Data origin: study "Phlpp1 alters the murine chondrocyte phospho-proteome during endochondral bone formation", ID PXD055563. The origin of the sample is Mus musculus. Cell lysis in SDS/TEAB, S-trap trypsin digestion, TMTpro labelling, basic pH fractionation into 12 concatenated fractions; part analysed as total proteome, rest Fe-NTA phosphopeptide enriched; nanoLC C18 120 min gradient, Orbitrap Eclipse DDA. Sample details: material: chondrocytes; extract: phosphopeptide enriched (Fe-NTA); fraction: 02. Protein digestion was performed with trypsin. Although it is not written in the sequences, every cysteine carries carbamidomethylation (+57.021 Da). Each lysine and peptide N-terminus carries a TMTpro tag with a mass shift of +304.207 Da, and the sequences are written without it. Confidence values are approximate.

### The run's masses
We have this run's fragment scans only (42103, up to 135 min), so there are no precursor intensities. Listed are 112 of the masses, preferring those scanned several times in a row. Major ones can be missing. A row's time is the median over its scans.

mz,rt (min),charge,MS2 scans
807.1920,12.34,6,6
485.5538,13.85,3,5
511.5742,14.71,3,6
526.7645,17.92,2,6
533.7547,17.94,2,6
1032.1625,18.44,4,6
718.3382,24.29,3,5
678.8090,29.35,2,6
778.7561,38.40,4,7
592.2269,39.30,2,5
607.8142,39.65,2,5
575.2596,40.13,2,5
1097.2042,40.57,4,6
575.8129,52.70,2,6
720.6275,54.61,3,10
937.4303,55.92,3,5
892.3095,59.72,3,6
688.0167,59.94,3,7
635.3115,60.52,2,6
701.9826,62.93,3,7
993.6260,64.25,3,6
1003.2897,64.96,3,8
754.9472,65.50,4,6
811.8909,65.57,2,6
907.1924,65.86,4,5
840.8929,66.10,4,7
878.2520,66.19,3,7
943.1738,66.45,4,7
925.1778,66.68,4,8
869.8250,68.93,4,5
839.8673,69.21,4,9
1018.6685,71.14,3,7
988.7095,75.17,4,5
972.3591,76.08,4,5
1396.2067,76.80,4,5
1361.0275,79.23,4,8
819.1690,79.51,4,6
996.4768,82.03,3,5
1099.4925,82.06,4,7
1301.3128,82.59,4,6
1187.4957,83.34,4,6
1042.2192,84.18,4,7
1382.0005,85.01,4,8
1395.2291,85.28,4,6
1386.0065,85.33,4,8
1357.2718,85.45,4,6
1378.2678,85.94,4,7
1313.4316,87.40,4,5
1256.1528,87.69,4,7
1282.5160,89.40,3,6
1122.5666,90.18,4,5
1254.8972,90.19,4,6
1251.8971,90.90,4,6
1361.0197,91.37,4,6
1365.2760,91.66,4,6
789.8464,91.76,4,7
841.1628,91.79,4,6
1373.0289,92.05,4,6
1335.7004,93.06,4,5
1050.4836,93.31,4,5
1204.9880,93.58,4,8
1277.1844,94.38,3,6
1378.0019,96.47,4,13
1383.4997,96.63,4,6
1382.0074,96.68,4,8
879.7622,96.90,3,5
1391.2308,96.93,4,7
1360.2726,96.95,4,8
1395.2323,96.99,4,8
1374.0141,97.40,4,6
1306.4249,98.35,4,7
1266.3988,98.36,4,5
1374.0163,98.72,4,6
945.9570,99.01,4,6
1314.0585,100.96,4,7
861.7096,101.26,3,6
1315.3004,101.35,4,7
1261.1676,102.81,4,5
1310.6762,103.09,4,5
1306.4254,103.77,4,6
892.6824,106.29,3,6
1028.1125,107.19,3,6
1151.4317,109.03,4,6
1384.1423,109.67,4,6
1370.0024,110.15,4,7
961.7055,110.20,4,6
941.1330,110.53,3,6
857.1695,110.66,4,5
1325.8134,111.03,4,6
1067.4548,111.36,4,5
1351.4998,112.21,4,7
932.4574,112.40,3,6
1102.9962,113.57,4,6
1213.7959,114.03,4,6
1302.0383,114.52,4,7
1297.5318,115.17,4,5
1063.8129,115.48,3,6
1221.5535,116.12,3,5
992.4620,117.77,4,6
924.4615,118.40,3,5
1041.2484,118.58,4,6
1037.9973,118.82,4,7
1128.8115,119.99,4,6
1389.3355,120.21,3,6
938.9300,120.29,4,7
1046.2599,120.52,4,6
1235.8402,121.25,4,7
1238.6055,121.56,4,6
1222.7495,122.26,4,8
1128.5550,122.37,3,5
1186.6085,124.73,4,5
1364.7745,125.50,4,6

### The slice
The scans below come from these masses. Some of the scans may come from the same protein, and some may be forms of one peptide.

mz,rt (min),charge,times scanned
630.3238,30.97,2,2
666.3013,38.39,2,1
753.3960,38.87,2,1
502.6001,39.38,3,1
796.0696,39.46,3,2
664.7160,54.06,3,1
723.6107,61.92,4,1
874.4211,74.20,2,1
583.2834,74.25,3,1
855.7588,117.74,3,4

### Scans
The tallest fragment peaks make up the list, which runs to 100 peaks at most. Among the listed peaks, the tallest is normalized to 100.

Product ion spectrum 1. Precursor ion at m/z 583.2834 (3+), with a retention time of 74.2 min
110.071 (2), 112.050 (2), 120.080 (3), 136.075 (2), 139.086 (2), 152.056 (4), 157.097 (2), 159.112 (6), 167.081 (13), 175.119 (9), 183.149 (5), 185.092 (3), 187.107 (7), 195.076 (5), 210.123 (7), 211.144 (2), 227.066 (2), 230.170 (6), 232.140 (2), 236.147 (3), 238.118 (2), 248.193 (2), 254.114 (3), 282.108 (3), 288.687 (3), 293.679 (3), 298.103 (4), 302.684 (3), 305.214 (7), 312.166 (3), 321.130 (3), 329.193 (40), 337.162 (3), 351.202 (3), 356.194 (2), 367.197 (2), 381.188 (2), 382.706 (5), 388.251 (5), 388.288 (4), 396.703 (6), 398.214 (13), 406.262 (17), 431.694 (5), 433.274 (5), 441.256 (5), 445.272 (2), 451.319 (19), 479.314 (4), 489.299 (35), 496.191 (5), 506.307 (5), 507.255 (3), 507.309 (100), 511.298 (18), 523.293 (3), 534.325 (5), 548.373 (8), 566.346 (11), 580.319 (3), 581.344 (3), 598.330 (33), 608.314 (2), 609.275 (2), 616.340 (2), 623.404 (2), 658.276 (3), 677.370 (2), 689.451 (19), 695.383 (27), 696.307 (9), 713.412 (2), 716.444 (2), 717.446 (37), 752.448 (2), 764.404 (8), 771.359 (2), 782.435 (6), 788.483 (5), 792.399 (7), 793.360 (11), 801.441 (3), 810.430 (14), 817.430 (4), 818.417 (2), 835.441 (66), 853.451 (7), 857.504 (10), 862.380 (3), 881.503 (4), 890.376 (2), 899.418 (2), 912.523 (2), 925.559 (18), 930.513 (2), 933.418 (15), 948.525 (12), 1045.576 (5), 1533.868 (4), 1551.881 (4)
Peptide call: TTPLAS[Phospho]PSLS[Phospho]PGR (firm, 99%)
Identified fragments: 157.097: int. PS-CO, 167.081: int. PS-H2O, 175.119: y_1, 183.149: int. PL-CO, 185.092: int. PS, 211.144: int. PL, 232.140: y_2, 305.214: tag ion, 312.166: y_3-NH3, 329.193: y_3, 398.214: y_4-H3PO4, 406.262: b_1, 431.694: y_8-H3PO4++, 479.314: a_2, 489.299: b_2-H2O, 496.191: y_4, 507.309: b_2, 511.298: y_5-H3PO4, 598.330: y_6-H3PO4, 609.275: y_5, 689.451: a_4, 695.383: y_7-H3PO4, 696.307: y_6, 717.446: b_4, 788.483: b_5, 793.360: y_7, 857.504: b_6-H3PO4, 862.380: y_8-H3PO4, 933.418: y_9-H3PO4

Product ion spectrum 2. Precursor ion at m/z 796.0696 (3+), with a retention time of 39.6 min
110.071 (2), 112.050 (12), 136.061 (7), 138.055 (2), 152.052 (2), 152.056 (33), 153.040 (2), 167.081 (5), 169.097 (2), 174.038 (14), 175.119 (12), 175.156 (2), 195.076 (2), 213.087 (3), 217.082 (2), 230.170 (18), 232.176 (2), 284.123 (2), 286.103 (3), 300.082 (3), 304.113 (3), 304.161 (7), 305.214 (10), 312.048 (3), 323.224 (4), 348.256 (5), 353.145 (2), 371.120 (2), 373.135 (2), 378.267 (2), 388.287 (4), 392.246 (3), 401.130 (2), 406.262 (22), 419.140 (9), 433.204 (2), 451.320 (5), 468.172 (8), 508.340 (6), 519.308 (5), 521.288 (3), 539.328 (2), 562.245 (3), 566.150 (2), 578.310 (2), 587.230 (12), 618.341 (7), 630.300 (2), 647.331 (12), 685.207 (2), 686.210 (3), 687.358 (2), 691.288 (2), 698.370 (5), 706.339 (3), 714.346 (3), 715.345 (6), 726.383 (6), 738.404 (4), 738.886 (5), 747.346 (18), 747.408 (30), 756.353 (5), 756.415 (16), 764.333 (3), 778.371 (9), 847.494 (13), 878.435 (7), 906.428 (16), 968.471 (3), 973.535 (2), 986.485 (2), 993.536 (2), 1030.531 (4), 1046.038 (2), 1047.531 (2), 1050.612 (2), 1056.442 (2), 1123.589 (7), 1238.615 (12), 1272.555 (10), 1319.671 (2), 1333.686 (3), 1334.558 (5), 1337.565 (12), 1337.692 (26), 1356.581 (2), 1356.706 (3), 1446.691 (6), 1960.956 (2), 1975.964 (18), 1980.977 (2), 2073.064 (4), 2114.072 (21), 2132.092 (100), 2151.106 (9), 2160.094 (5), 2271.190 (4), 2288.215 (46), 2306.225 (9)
Peptide call: KS[Phospho]EDDKEEEER (good, 90%)
Identified fragments: 175.119: y_1, 304.161: y_2, 305.214: tag ion, 433.204: y_3, 562.245: y_4, 691.288: y_5, 1050.612: b_4-H3PO4, 1123.589: y_6, 1238.615: y_7

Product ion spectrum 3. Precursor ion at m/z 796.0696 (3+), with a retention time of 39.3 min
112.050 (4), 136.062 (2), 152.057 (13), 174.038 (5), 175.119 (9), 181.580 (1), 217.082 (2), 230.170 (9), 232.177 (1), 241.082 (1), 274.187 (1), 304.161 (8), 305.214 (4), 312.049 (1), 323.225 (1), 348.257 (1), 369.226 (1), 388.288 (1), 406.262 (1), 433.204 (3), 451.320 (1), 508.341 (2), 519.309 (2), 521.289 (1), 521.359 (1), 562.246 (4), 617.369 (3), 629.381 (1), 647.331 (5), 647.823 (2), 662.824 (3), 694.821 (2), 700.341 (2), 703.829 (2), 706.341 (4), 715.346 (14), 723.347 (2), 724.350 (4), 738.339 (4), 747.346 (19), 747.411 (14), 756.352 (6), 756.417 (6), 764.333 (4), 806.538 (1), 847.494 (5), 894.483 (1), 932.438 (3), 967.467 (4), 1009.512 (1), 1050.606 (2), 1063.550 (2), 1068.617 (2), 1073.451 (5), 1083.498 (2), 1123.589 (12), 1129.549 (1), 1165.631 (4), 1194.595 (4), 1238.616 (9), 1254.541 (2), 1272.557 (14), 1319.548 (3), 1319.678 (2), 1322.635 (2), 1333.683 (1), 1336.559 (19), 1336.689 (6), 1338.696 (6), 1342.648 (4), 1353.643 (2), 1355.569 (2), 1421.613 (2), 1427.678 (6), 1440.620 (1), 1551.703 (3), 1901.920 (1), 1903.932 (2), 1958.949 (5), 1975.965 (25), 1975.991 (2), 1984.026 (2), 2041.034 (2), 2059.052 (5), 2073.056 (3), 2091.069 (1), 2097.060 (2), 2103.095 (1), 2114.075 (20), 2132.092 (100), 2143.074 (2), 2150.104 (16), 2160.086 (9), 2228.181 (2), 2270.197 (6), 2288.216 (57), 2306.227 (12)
Same precursor as scan 2 and at about the same time. The peaks in common include scan 2's y_1, y_2, y_3, y_4, y_6 and y_7.
Peptide call: KS[Phospho]EDDKEEEER (good, 90%)
Identified fragments: 175.119: y_1, 304.161: y_2, 305.214: tag ion, 433.204: y_3, 562.246: y_4, 806.538: b_2-H3PO4, 1050.606: b_4-H3PO4, 1123.589: y_6, 1165.631: b_5-H3PO4, 1238.616: y_7, 1353.643: y_8, 1551.703: y_10-H3PO4

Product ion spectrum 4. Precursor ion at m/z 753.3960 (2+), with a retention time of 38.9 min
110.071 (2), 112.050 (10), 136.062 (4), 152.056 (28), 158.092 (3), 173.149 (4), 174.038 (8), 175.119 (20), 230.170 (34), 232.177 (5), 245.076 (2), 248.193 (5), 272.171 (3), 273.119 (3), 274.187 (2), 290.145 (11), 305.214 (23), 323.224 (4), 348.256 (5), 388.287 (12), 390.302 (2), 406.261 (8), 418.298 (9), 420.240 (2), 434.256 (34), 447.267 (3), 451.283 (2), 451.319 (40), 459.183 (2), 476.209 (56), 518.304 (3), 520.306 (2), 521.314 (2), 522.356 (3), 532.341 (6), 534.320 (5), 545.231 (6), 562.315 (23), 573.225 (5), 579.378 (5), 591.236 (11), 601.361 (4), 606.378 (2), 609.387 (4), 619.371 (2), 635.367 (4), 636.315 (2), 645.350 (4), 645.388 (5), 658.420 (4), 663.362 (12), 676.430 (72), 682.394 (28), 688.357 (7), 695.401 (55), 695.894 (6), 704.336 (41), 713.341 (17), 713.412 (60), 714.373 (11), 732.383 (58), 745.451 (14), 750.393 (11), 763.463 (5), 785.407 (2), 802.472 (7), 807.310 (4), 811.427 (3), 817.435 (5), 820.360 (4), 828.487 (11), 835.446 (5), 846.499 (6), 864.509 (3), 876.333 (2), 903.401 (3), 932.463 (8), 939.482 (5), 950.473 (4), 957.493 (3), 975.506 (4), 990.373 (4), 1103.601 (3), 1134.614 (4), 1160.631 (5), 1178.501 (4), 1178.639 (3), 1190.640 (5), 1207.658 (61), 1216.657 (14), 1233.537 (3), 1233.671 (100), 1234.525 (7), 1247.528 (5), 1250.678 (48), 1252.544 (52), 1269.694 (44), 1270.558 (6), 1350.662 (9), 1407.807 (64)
Peptide call: EQTS[Phospho]PQK (firm, 98%)
Identified fragments: 305.214: tag ion, 406.261: a_1, 434.256: b_1, 451.319: y_1, 534.320: a_2, 562.315: b_2, 579.378: y_2, 635.367: a_3, 645.350: b_3-H2O, 658.420: y_3-H2O, 663.362: b_3, 676.430: y_3, 732.383: b_4-H3PO4, 745.451: y_4-H3PO4, 846.499: y_5-H3PO4, 957.493: b_6-H3PO4

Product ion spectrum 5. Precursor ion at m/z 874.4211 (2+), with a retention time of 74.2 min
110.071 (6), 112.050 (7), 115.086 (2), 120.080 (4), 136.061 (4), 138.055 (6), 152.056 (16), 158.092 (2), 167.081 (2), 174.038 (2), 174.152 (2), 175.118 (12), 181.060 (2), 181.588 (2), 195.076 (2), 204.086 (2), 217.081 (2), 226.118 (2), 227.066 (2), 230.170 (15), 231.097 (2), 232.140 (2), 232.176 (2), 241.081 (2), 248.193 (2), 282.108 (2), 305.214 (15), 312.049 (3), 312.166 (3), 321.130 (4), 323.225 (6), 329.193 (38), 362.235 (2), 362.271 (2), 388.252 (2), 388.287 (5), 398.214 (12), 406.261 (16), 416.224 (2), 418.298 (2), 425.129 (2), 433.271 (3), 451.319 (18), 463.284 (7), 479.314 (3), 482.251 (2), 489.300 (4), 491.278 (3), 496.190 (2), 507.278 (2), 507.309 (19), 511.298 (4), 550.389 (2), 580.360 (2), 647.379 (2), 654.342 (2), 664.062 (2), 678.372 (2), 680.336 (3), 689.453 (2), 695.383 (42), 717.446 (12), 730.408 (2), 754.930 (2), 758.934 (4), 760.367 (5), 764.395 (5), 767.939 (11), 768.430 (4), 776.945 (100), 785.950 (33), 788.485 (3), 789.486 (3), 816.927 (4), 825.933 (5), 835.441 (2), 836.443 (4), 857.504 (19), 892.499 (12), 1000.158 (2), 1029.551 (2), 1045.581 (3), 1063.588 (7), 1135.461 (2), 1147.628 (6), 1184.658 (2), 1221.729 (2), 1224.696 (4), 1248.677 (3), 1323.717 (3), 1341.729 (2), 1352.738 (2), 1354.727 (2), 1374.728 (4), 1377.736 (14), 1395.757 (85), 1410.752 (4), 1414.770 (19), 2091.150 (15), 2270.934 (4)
The same neutral mass as scan 1, at another charge and at about the same time. Shared peaks include that scan's b_1, b_2, b_4, b_5, y_1, y_2, y_3 and y_4.
Peptide call: TTPLAS[Phospho]PSLS[Phospho]PGR (firm, 98%)
Identified fragments: 158.092: y_1-NH3, 175.118: y_1, 232.140: y_2, 305.214: tag ion, 312.166: y_3-NH3, 329.193: y_3, 398.214: y_4-H3PO4, 406.261: b_1, 479.314: a_2, 489.300: b_2-H2O, 496.190: y_4, 507.309: b_2, 511.298: y_5-H3PO4, 689.453: a_4, 695.383: y_7-H3PO4, 717.446: b_4, 788.485: b_5, 789.486: b_5 isotope, 857.504: b_6-H3PO4

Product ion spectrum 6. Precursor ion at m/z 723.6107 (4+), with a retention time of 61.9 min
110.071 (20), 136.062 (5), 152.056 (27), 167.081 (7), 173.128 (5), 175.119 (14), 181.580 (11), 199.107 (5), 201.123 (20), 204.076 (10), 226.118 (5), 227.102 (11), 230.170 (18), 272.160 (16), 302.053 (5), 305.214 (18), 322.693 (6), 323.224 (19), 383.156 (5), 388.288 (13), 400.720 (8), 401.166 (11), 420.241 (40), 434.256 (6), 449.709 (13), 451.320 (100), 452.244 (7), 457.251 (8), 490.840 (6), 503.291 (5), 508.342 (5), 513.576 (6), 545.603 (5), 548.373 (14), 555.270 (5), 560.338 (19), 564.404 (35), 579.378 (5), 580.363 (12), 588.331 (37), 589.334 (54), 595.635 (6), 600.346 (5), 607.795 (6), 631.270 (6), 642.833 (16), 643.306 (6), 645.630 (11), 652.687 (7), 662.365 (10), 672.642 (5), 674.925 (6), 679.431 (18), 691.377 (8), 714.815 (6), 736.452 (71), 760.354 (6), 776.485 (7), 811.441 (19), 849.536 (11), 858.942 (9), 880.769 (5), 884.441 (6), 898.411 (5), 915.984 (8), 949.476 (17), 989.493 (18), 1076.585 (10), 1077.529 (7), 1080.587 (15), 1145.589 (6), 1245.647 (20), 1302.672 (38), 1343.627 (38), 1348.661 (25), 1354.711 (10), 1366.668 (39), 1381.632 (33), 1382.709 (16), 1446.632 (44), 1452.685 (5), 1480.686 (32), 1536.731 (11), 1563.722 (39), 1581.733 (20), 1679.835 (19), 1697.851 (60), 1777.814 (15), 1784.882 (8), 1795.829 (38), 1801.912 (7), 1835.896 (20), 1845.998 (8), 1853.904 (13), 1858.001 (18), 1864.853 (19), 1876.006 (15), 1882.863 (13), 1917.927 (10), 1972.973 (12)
Peptide call: RRVSS[Phospho]DEEHTVDSCIGDIK (fair, 65%) or RRVS[Phospho]SDEEHTVDSCIGDIK (speculative, 30%)
Localization is not certain.
Identified fragments (first sequence): 110.071: H immonium, 305.214: tag ion, 451.320: y_1, 564.404: y_2, 607.795: b_7++, 679.431: y_3, 736.452: y_4, 849.536: y_5, 898.411: b_12++, 1245.647: b_8-H3PO4, 1343.627: b_8, 1382.709: b_9-H3PO4, 1452.685: a_9, 1480.686: b_9, 1563.722: b_10-H2O, 1581.733: b_10, 1697.851: b_12-H3PO4, 1777.814: b_12-H2O, 1784.882: b_13-H3PO4, 1795.829: b_12, 1864.853: b_13-H2O, 1882.863: b_13

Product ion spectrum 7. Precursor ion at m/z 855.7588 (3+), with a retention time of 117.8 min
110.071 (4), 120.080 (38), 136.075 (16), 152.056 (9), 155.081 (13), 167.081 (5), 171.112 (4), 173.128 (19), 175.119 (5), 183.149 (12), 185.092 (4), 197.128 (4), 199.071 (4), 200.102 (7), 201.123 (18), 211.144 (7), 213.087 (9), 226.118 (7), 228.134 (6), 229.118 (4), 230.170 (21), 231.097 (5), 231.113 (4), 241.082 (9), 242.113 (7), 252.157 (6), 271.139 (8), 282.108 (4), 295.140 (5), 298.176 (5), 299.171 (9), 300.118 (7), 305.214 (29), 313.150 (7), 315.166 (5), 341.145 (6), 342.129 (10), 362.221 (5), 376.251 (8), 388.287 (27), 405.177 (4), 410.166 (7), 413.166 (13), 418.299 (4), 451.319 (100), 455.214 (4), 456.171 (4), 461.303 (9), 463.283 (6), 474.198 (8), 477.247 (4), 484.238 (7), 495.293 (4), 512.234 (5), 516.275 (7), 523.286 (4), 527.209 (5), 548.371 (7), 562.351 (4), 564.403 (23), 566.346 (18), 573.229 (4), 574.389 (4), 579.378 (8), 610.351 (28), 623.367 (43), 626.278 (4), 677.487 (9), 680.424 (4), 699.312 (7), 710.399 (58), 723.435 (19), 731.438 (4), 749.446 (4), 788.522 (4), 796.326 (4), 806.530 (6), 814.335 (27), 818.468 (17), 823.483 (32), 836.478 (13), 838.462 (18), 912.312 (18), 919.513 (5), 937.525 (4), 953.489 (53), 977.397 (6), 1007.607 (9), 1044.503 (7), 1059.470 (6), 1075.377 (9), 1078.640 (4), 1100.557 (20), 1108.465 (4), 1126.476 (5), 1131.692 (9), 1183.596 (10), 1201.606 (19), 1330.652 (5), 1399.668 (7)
Peptide call: ASFLDDFTESLTSS[Phospho]TQK (fair, 70%) or ASFLDDFTESLTS[Phospho]STQK (speculative, 25%)
Localization is not certain.
Identified fragments (first sequence): 120.080: F immonium, 305.214: tag ion, 376.251: b_1, 451.319: y_1, 463.283: b_2, 562.351: y_2-NH3, 579.378: y_2, 610.351: b_3, 680.424: y_3, 723.435: b_4, 749.446: y_4-H3PO4, 836.478: y_5-H3PO4, 838.462: b_5, 937.525: y_6-H3PO4, 953.489: b_6, 1100.557: b_7, 1183.596: b_8-H2O, 1201.606: b_8, 1330.652: b_9, 1399.668: b_10-H2O

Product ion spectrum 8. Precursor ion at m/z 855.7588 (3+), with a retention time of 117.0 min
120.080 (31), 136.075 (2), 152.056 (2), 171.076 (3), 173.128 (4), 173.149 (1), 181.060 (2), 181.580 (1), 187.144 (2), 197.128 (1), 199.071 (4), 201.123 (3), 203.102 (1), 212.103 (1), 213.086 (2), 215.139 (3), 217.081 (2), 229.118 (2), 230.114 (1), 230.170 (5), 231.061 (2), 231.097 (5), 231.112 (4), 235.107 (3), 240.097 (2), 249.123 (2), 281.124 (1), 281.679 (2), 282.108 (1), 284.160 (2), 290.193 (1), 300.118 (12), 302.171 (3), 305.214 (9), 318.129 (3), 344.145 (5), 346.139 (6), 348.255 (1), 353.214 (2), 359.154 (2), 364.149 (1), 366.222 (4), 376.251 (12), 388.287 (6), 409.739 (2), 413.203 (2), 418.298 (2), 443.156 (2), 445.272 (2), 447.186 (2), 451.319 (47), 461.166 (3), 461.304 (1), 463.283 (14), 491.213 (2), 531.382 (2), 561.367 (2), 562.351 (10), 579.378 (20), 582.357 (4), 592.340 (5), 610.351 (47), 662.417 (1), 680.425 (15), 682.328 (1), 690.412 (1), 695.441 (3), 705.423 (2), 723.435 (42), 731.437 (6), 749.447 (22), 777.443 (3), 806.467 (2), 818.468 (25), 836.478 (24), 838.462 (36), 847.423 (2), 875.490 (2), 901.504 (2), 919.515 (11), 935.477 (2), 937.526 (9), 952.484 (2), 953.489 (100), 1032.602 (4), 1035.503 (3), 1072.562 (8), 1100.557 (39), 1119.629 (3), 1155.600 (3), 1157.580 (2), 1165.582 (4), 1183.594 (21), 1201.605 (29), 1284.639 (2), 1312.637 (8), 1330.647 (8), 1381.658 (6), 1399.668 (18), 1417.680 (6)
Peptide call: ASFLDDFTESLTSS[Phospho]TQK (good, 95%)
Identified fragments: 120.080: F immonium, 173.128: int. SL-CO, 187.144: int. LT-CO, 197.128: int. LT-H2O, 199.071: int. ES-H2O, 201.123: int. SL, 203.102: int. TE-CO, 212.103: int. TQ-H2O, 213.086: int. TE-H2O, 215.139: int. LT, 217.081: int. ES, 229.118: int. LD, 230.114: int. TQ, 231.061: int. DD, 231.097: int. TE, 231.112: int. FT-H2O, 235.107: int. SF, 249.123: int. FT, 281.679: y_2-NH3++, 284.160: int. SLT-H2O, 290.193: y_2++, 300.118: int. TES-H2O, 302.171: int. SLT, 305.214: tag ion, 318.129: int. TES, 344.145: int. LDD, 346.139: int. DFT-H2O, 348.255: a_1, 364.149: int. DFT, 376.251: b_1, 445.272: b_2-H2O, 451.319: y_1, 463.283: b_2, 491.213: int. FLDD, 561.367: y_2-H2O, 562.351: y_2-NH3, 579.378: y_2, 582.357: a_3, 592.340: b_3-H2O, 610.351: b_3, 662.417: y_3-H2O, 680.425: y_3, 695.441: a_4, 705.423: b_4-H2O, 723.435: b_4, 749.447: y_4-H3PO4, 836.478: y_5-H3PO4, 838.462: b_5, 847.423: y_4, 935.477: b_6-H2O, 937.526: y_6-H3PO4, 953.489: b_6, 1035.503: y_6, 1072.562: a_7, 1100.557: b_7, 1183.594: b_8-H2O, 1201.605: b_8, 1312.637: b_9-H2O, 1330.647: b_9, 1399.668: b_10-H2O, 1417.680: b_10

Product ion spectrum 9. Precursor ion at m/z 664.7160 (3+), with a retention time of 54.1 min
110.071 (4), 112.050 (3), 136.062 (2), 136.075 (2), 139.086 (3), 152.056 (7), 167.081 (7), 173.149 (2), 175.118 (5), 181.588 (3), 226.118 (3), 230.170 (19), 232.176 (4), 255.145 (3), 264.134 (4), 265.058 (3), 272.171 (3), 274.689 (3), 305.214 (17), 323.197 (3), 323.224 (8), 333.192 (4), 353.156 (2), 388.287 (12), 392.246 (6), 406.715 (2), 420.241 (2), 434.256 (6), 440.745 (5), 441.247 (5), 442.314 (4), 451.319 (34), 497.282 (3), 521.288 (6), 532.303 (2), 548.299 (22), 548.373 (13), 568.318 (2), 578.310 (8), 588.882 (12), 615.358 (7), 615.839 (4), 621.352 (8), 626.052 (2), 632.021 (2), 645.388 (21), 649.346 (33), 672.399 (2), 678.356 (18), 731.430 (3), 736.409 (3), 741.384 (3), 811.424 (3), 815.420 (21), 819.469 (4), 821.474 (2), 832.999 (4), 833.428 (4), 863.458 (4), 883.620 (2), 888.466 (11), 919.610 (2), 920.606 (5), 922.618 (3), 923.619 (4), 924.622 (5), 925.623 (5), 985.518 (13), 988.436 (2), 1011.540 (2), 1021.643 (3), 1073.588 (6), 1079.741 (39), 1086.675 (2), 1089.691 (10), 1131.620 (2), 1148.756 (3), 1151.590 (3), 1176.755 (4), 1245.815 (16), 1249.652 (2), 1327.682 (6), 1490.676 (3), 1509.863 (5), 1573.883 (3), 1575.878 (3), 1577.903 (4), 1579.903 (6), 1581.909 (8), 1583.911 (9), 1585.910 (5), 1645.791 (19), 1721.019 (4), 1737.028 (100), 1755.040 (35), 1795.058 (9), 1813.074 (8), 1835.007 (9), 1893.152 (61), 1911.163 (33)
Peptide call: SEGAPS[Phospho]PVKK (firm, 99%)
Identified fragments: 226.118: int. GAP, 305.214: tag ion, 392.246: b_1, 442.314: y_2++, 451.319: y_1, 521.288: b_2, 578.310: b_3, 615.358: y_5-NH3++, 621.352: a_4, 649.346: b_4, 672.399: y_6++, 815.420: b_6-H3PO4, 883.620: y_2, 1011.540: b_8-H3PO4, 1079.741: y_4, 1148.756: y_5-H3PO4, 1245.815: y_6-H3PO4

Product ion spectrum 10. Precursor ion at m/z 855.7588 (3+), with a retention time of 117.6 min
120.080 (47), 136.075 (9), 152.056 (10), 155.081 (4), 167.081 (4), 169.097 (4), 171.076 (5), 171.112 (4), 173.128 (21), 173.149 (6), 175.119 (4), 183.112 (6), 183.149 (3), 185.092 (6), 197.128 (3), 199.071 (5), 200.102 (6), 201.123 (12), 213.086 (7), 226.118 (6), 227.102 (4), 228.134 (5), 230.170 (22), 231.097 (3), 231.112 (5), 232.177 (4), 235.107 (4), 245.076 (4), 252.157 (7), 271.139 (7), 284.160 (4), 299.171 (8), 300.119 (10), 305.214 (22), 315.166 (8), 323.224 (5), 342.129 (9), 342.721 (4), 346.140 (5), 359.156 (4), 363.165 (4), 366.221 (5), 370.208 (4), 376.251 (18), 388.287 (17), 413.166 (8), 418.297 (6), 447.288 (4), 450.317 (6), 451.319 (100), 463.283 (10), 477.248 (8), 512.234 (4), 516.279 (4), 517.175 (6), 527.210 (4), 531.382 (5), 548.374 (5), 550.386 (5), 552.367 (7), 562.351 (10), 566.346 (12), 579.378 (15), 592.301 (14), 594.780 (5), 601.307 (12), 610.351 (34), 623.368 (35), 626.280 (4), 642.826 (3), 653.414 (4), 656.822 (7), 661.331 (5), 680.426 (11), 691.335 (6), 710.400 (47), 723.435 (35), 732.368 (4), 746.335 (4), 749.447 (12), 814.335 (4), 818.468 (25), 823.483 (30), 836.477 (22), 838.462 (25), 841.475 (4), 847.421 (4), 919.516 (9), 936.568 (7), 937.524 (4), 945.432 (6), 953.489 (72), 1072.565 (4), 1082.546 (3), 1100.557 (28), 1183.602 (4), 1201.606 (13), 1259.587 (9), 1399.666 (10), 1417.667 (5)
The same precursor as scan 8. Shared peaks include scan 8's b_6, b_7, b_8, b_10, y_1, y_2, y_3 and y_4.
Peptide call: ASFLDDFTESLTSS[Phospho]TQK (good, 90%) or ASFLDDFTESLTS[Phospho]STQK (speculative, 5%)
Localization is not certain.
Identified fragments (first sequence): 120.080: F immonium, 173.128: int. SL-CO, 183.112: int. SL-H2O, 201.123: int. SL, 213.086: int. TE-H2O, 231.097: int. TE, 235.107: int. SF, 305.214: tag ion, 376.251: b_1, 451.319: y_1, 463.283: b_2, 562.351: y_2-NH3, 579.378: y_2, 610.351: b_3, 680.426: y_3, 723.435: b_4, 749.447: y_4-H3PO4, 836.477: y_5-H3PO4, 838.462: b_5, 847.421: y_4, 937.524: y_6-H3PO4, 953.489: b_6, 1072.565: a_7, 1082.546: b_7-H2O, 1100.557: b_7, 1183.602: b_8-H2O, 1201.606: b_8, 1399.666: b_10-H2O, 1417.667: b_10

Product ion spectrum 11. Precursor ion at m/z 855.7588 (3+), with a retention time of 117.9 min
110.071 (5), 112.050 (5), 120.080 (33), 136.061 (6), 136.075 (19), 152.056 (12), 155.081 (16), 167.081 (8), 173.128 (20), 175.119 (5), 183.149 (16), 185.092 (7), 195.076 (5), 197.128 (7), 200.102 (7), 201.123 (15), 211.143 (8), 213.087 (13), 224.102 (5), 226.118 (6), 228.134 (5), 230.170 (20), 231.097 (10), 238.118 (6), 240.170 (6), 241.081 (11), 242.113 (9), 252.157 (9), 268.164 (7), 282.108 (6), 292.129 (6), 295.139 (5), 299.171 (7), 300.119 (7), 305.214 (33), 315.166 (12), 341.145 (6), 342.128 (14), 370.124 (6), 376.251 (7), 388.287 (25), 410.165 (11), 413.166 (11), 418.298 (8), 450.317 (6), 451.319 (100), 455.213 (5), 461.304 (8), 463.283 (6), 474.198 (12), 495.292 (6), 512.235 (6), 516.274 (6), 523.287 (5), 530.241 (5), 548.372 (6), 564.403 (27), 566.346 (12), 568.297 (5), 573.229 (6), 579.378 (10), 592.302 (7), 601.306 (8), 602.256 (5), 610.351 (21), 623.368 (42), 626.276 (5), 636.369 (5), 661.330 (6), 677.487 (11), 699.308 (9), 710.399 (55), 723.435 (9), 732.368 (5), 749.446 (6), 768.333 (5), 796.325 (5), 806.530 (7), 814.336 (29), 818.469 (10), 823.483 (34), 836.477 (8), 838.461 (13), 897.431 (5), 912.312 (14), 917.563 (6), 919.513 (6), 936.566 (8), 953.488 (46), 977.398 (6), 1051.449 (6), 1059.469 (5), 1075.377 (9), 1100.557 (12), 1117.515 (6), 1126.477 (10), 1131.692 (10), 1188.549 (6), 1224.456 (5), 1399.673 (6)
Peptide call: ASFLDDFTESLTSS[Phospho]TQK (tentative, 50%) or ASFLDDFTESLTSST[Phospho]QK (speculative, 20%) or ASFLDDFTESLTS[Phospho]STQK (speculative, 15%) or ASFLDDFTES[Phospho]LTSSTQK (speculative, 5%)
Localization is not certain.
Identified fragments (first sequence): 120.080: F immonium, 305.214: tag ion, 376.251: b_1, 451.319: y_1, 463.283: b_2, 579.378: y_2, 610.351: b_3, 723.435: b_4, 749.446: y_4-H3PO4, 836.477: y_5-H3PO4, 838.461: b_5, 953.488: b_6, 1100.557: b_7, 1399.673: b_10-H2O

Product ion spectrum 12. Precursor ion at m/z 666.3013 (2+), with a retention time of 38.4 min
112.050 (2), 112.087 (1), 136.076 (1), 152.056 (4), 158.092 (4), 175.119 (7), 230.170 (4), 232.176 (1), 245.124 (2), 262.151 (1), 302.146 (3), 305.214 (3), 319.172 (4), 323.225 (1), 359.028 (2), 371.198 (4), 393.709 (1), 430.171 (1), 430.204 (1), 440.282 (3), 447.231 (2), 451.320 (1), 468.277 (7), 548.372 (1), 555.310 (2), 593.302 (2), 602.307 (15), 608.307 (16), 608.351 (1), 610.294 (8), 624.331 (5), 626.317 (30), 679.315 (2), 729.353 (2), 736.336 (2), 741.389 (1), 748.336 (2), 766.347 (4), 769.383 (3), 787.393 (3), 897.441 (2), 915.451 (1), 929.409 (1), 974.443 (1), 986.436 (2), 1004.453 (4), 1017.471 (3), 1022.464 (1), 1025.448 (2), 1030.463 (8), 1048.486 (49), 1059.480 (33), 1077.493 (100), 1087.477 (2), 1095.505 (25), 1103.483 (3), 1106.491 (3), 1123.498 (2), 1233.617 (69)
Peptide call: YSS[Phospho]YQGSR (good, 90%)
Identified fragments: 112.087: R-NH3 immonium, 136.076: Y immonium, 158.092: y_1-NH3, 175.119: y_1, 245.124: y_2-NH3, 262.151: y_2, 302.146: y_3-NH3, 305.214: tag ion, 319.172: y_3, 430.204: y_4-NH3, 440.282: a_1, 447.231: y_4, 468.277: b_1, 555.310: b_2, 610.294: y_5, 624.331: b_3-H3PO4, 679.315: y_6-H3PO4, 766.347: y_7-H3PO4, 787.393: b_4-H3PO4, 915.451: b_5-H3PO4

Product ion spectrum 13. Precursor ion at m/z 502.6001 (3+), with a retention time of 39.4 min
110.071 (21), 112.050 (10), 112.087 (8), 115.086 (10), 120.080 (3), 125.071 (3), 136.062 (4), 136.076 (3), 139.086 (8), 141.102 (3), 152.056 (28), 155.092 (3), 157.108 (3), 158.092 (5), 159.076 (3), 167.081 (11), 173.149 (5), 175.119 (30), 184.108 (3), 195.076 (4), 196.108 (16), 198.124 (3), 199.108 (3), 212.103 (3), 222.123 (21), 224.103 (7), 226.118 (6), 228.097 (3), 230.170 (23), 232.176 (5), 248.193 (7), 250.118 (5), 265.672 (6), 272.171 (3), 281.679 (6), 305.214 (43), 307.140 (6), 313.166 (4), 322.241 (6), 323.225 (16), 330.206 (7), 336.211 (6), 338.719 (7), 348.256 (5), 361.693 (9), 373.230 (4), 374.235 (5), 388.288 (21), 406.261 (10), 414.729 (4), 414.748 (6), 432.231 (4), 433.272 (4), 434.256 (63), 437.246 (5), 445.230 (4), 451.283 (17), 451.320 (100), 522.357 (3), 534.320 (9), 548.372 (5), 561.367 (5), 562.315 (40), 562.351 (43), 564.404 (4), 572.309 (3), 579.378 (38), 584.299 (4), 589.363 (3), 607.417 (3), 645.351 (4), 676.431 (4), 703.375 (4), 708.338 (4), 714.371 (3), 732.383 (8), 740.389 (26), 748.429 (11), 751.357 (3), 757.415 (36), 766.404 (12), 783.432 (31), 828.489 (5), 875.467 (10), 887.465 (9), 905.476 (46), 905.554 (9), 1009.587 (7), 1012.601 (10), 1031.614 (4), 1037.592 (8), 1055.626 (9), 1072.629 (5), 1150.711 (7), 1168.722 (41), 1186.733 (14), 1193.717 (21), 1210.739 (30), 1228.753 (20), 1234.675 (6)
Same neutral mass as scan 4, at another charge. Recurring here: that scan's b_1, b_2, y_1, y_2 and y_3.
Peptide call: EQTS[Phospho]PQK (good, 95%)
Identified fragments: 281.679: y_2-NH3++, 305.214: tag ion, 330.206: y_3-NH3++, 338.719: y_3++, 373.230: y_4-H3PO4++, 406.261: a_1, 434.256: b_1, 451.320: y_1, 534.320: a_2, 561.367: y_2-H2O, 562.315: b_2, 562.351: y_2-NH3, 579.378: y_2, 645.351: b_3-H2O, 676.431: y_3, 732.383: b_4-H3PO4

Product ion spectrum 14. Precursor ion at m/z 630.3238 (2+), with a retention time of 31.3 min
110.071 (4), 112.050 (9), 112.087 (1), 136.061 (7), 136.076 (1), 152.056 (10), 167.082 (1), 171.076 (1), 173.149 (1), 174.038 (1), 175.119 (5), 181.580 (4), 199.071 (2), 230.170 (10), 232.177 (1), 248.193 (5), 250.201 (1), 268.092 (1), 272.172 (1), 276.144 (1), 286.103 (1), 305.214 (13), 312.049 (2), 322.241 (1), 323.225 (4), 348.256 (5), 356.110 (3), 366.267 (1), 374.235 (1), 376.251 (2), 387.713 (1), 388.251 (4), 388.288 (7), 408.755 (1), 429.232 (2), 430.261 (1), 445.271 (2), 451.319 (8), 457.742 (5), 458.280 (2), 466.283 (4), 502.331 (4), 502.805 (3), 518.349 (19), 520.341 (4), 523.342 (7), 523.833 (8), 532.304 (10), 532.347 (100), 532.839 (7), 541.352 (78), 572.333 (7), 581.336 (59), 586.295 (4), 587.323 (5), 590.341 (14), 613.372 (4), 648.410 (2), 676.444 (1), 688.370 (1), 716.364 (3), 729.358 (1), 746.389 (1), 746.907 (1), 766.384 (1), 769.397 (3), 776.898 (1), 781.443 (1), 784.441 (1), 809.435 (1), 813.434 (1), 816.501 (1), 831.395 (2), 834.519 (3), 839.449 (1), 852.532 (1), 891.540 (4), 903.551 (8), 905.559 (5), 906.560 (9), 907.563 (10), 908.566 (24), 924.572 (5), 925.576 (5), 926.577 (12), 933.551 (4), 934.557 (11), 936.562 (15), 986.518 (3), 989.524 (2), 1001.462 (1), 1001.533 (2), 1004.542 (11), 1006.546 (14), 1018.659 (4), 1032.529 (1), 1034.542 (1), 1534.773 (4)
Peptide call: none found

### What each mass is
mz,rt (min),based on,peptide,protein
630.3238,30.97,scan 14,unassigned,-
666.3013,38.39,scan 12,YSS[Phospho]YQGSR,Pard3
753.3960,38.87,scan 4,EQTS[Phospho]PQK,Ahctf1
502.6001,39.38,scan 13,EQTS[Phospho]PQK,Ahctf1
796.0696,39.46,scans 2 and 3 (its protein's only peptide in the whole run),KS[Phospho]EDDKEEEER,Ccar1 (rests on one peptide)
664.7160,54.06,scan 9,SEGAPS[Phospho]PVKK,Ahctf1
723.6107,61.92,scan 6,RRVSS[Phospho]DEEHTVDSCIGDIK (site uncertain),Usp34
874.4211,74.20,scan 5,TTPLAS[Phospho]PSLS[Phospho]PGR,Ahctf1
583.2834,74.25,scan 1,TTPLAS[Phospho]PSLS[Phospho]PGR,Ahctf1
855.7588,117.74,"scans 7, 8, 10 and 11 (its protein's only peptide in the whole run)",ASFLDDFTESLTSS[Phospho]TQK,Cenpc (rests on one peptide)

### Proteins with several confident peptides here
- Scans 1, 4, 5, 9 and 13: 3 peptides of Protein ELYS (Ahctf1, Q8CJF7). These scans cover residues 1209-1221, 1376-1385 and 1977-1983 of its 2243 residues.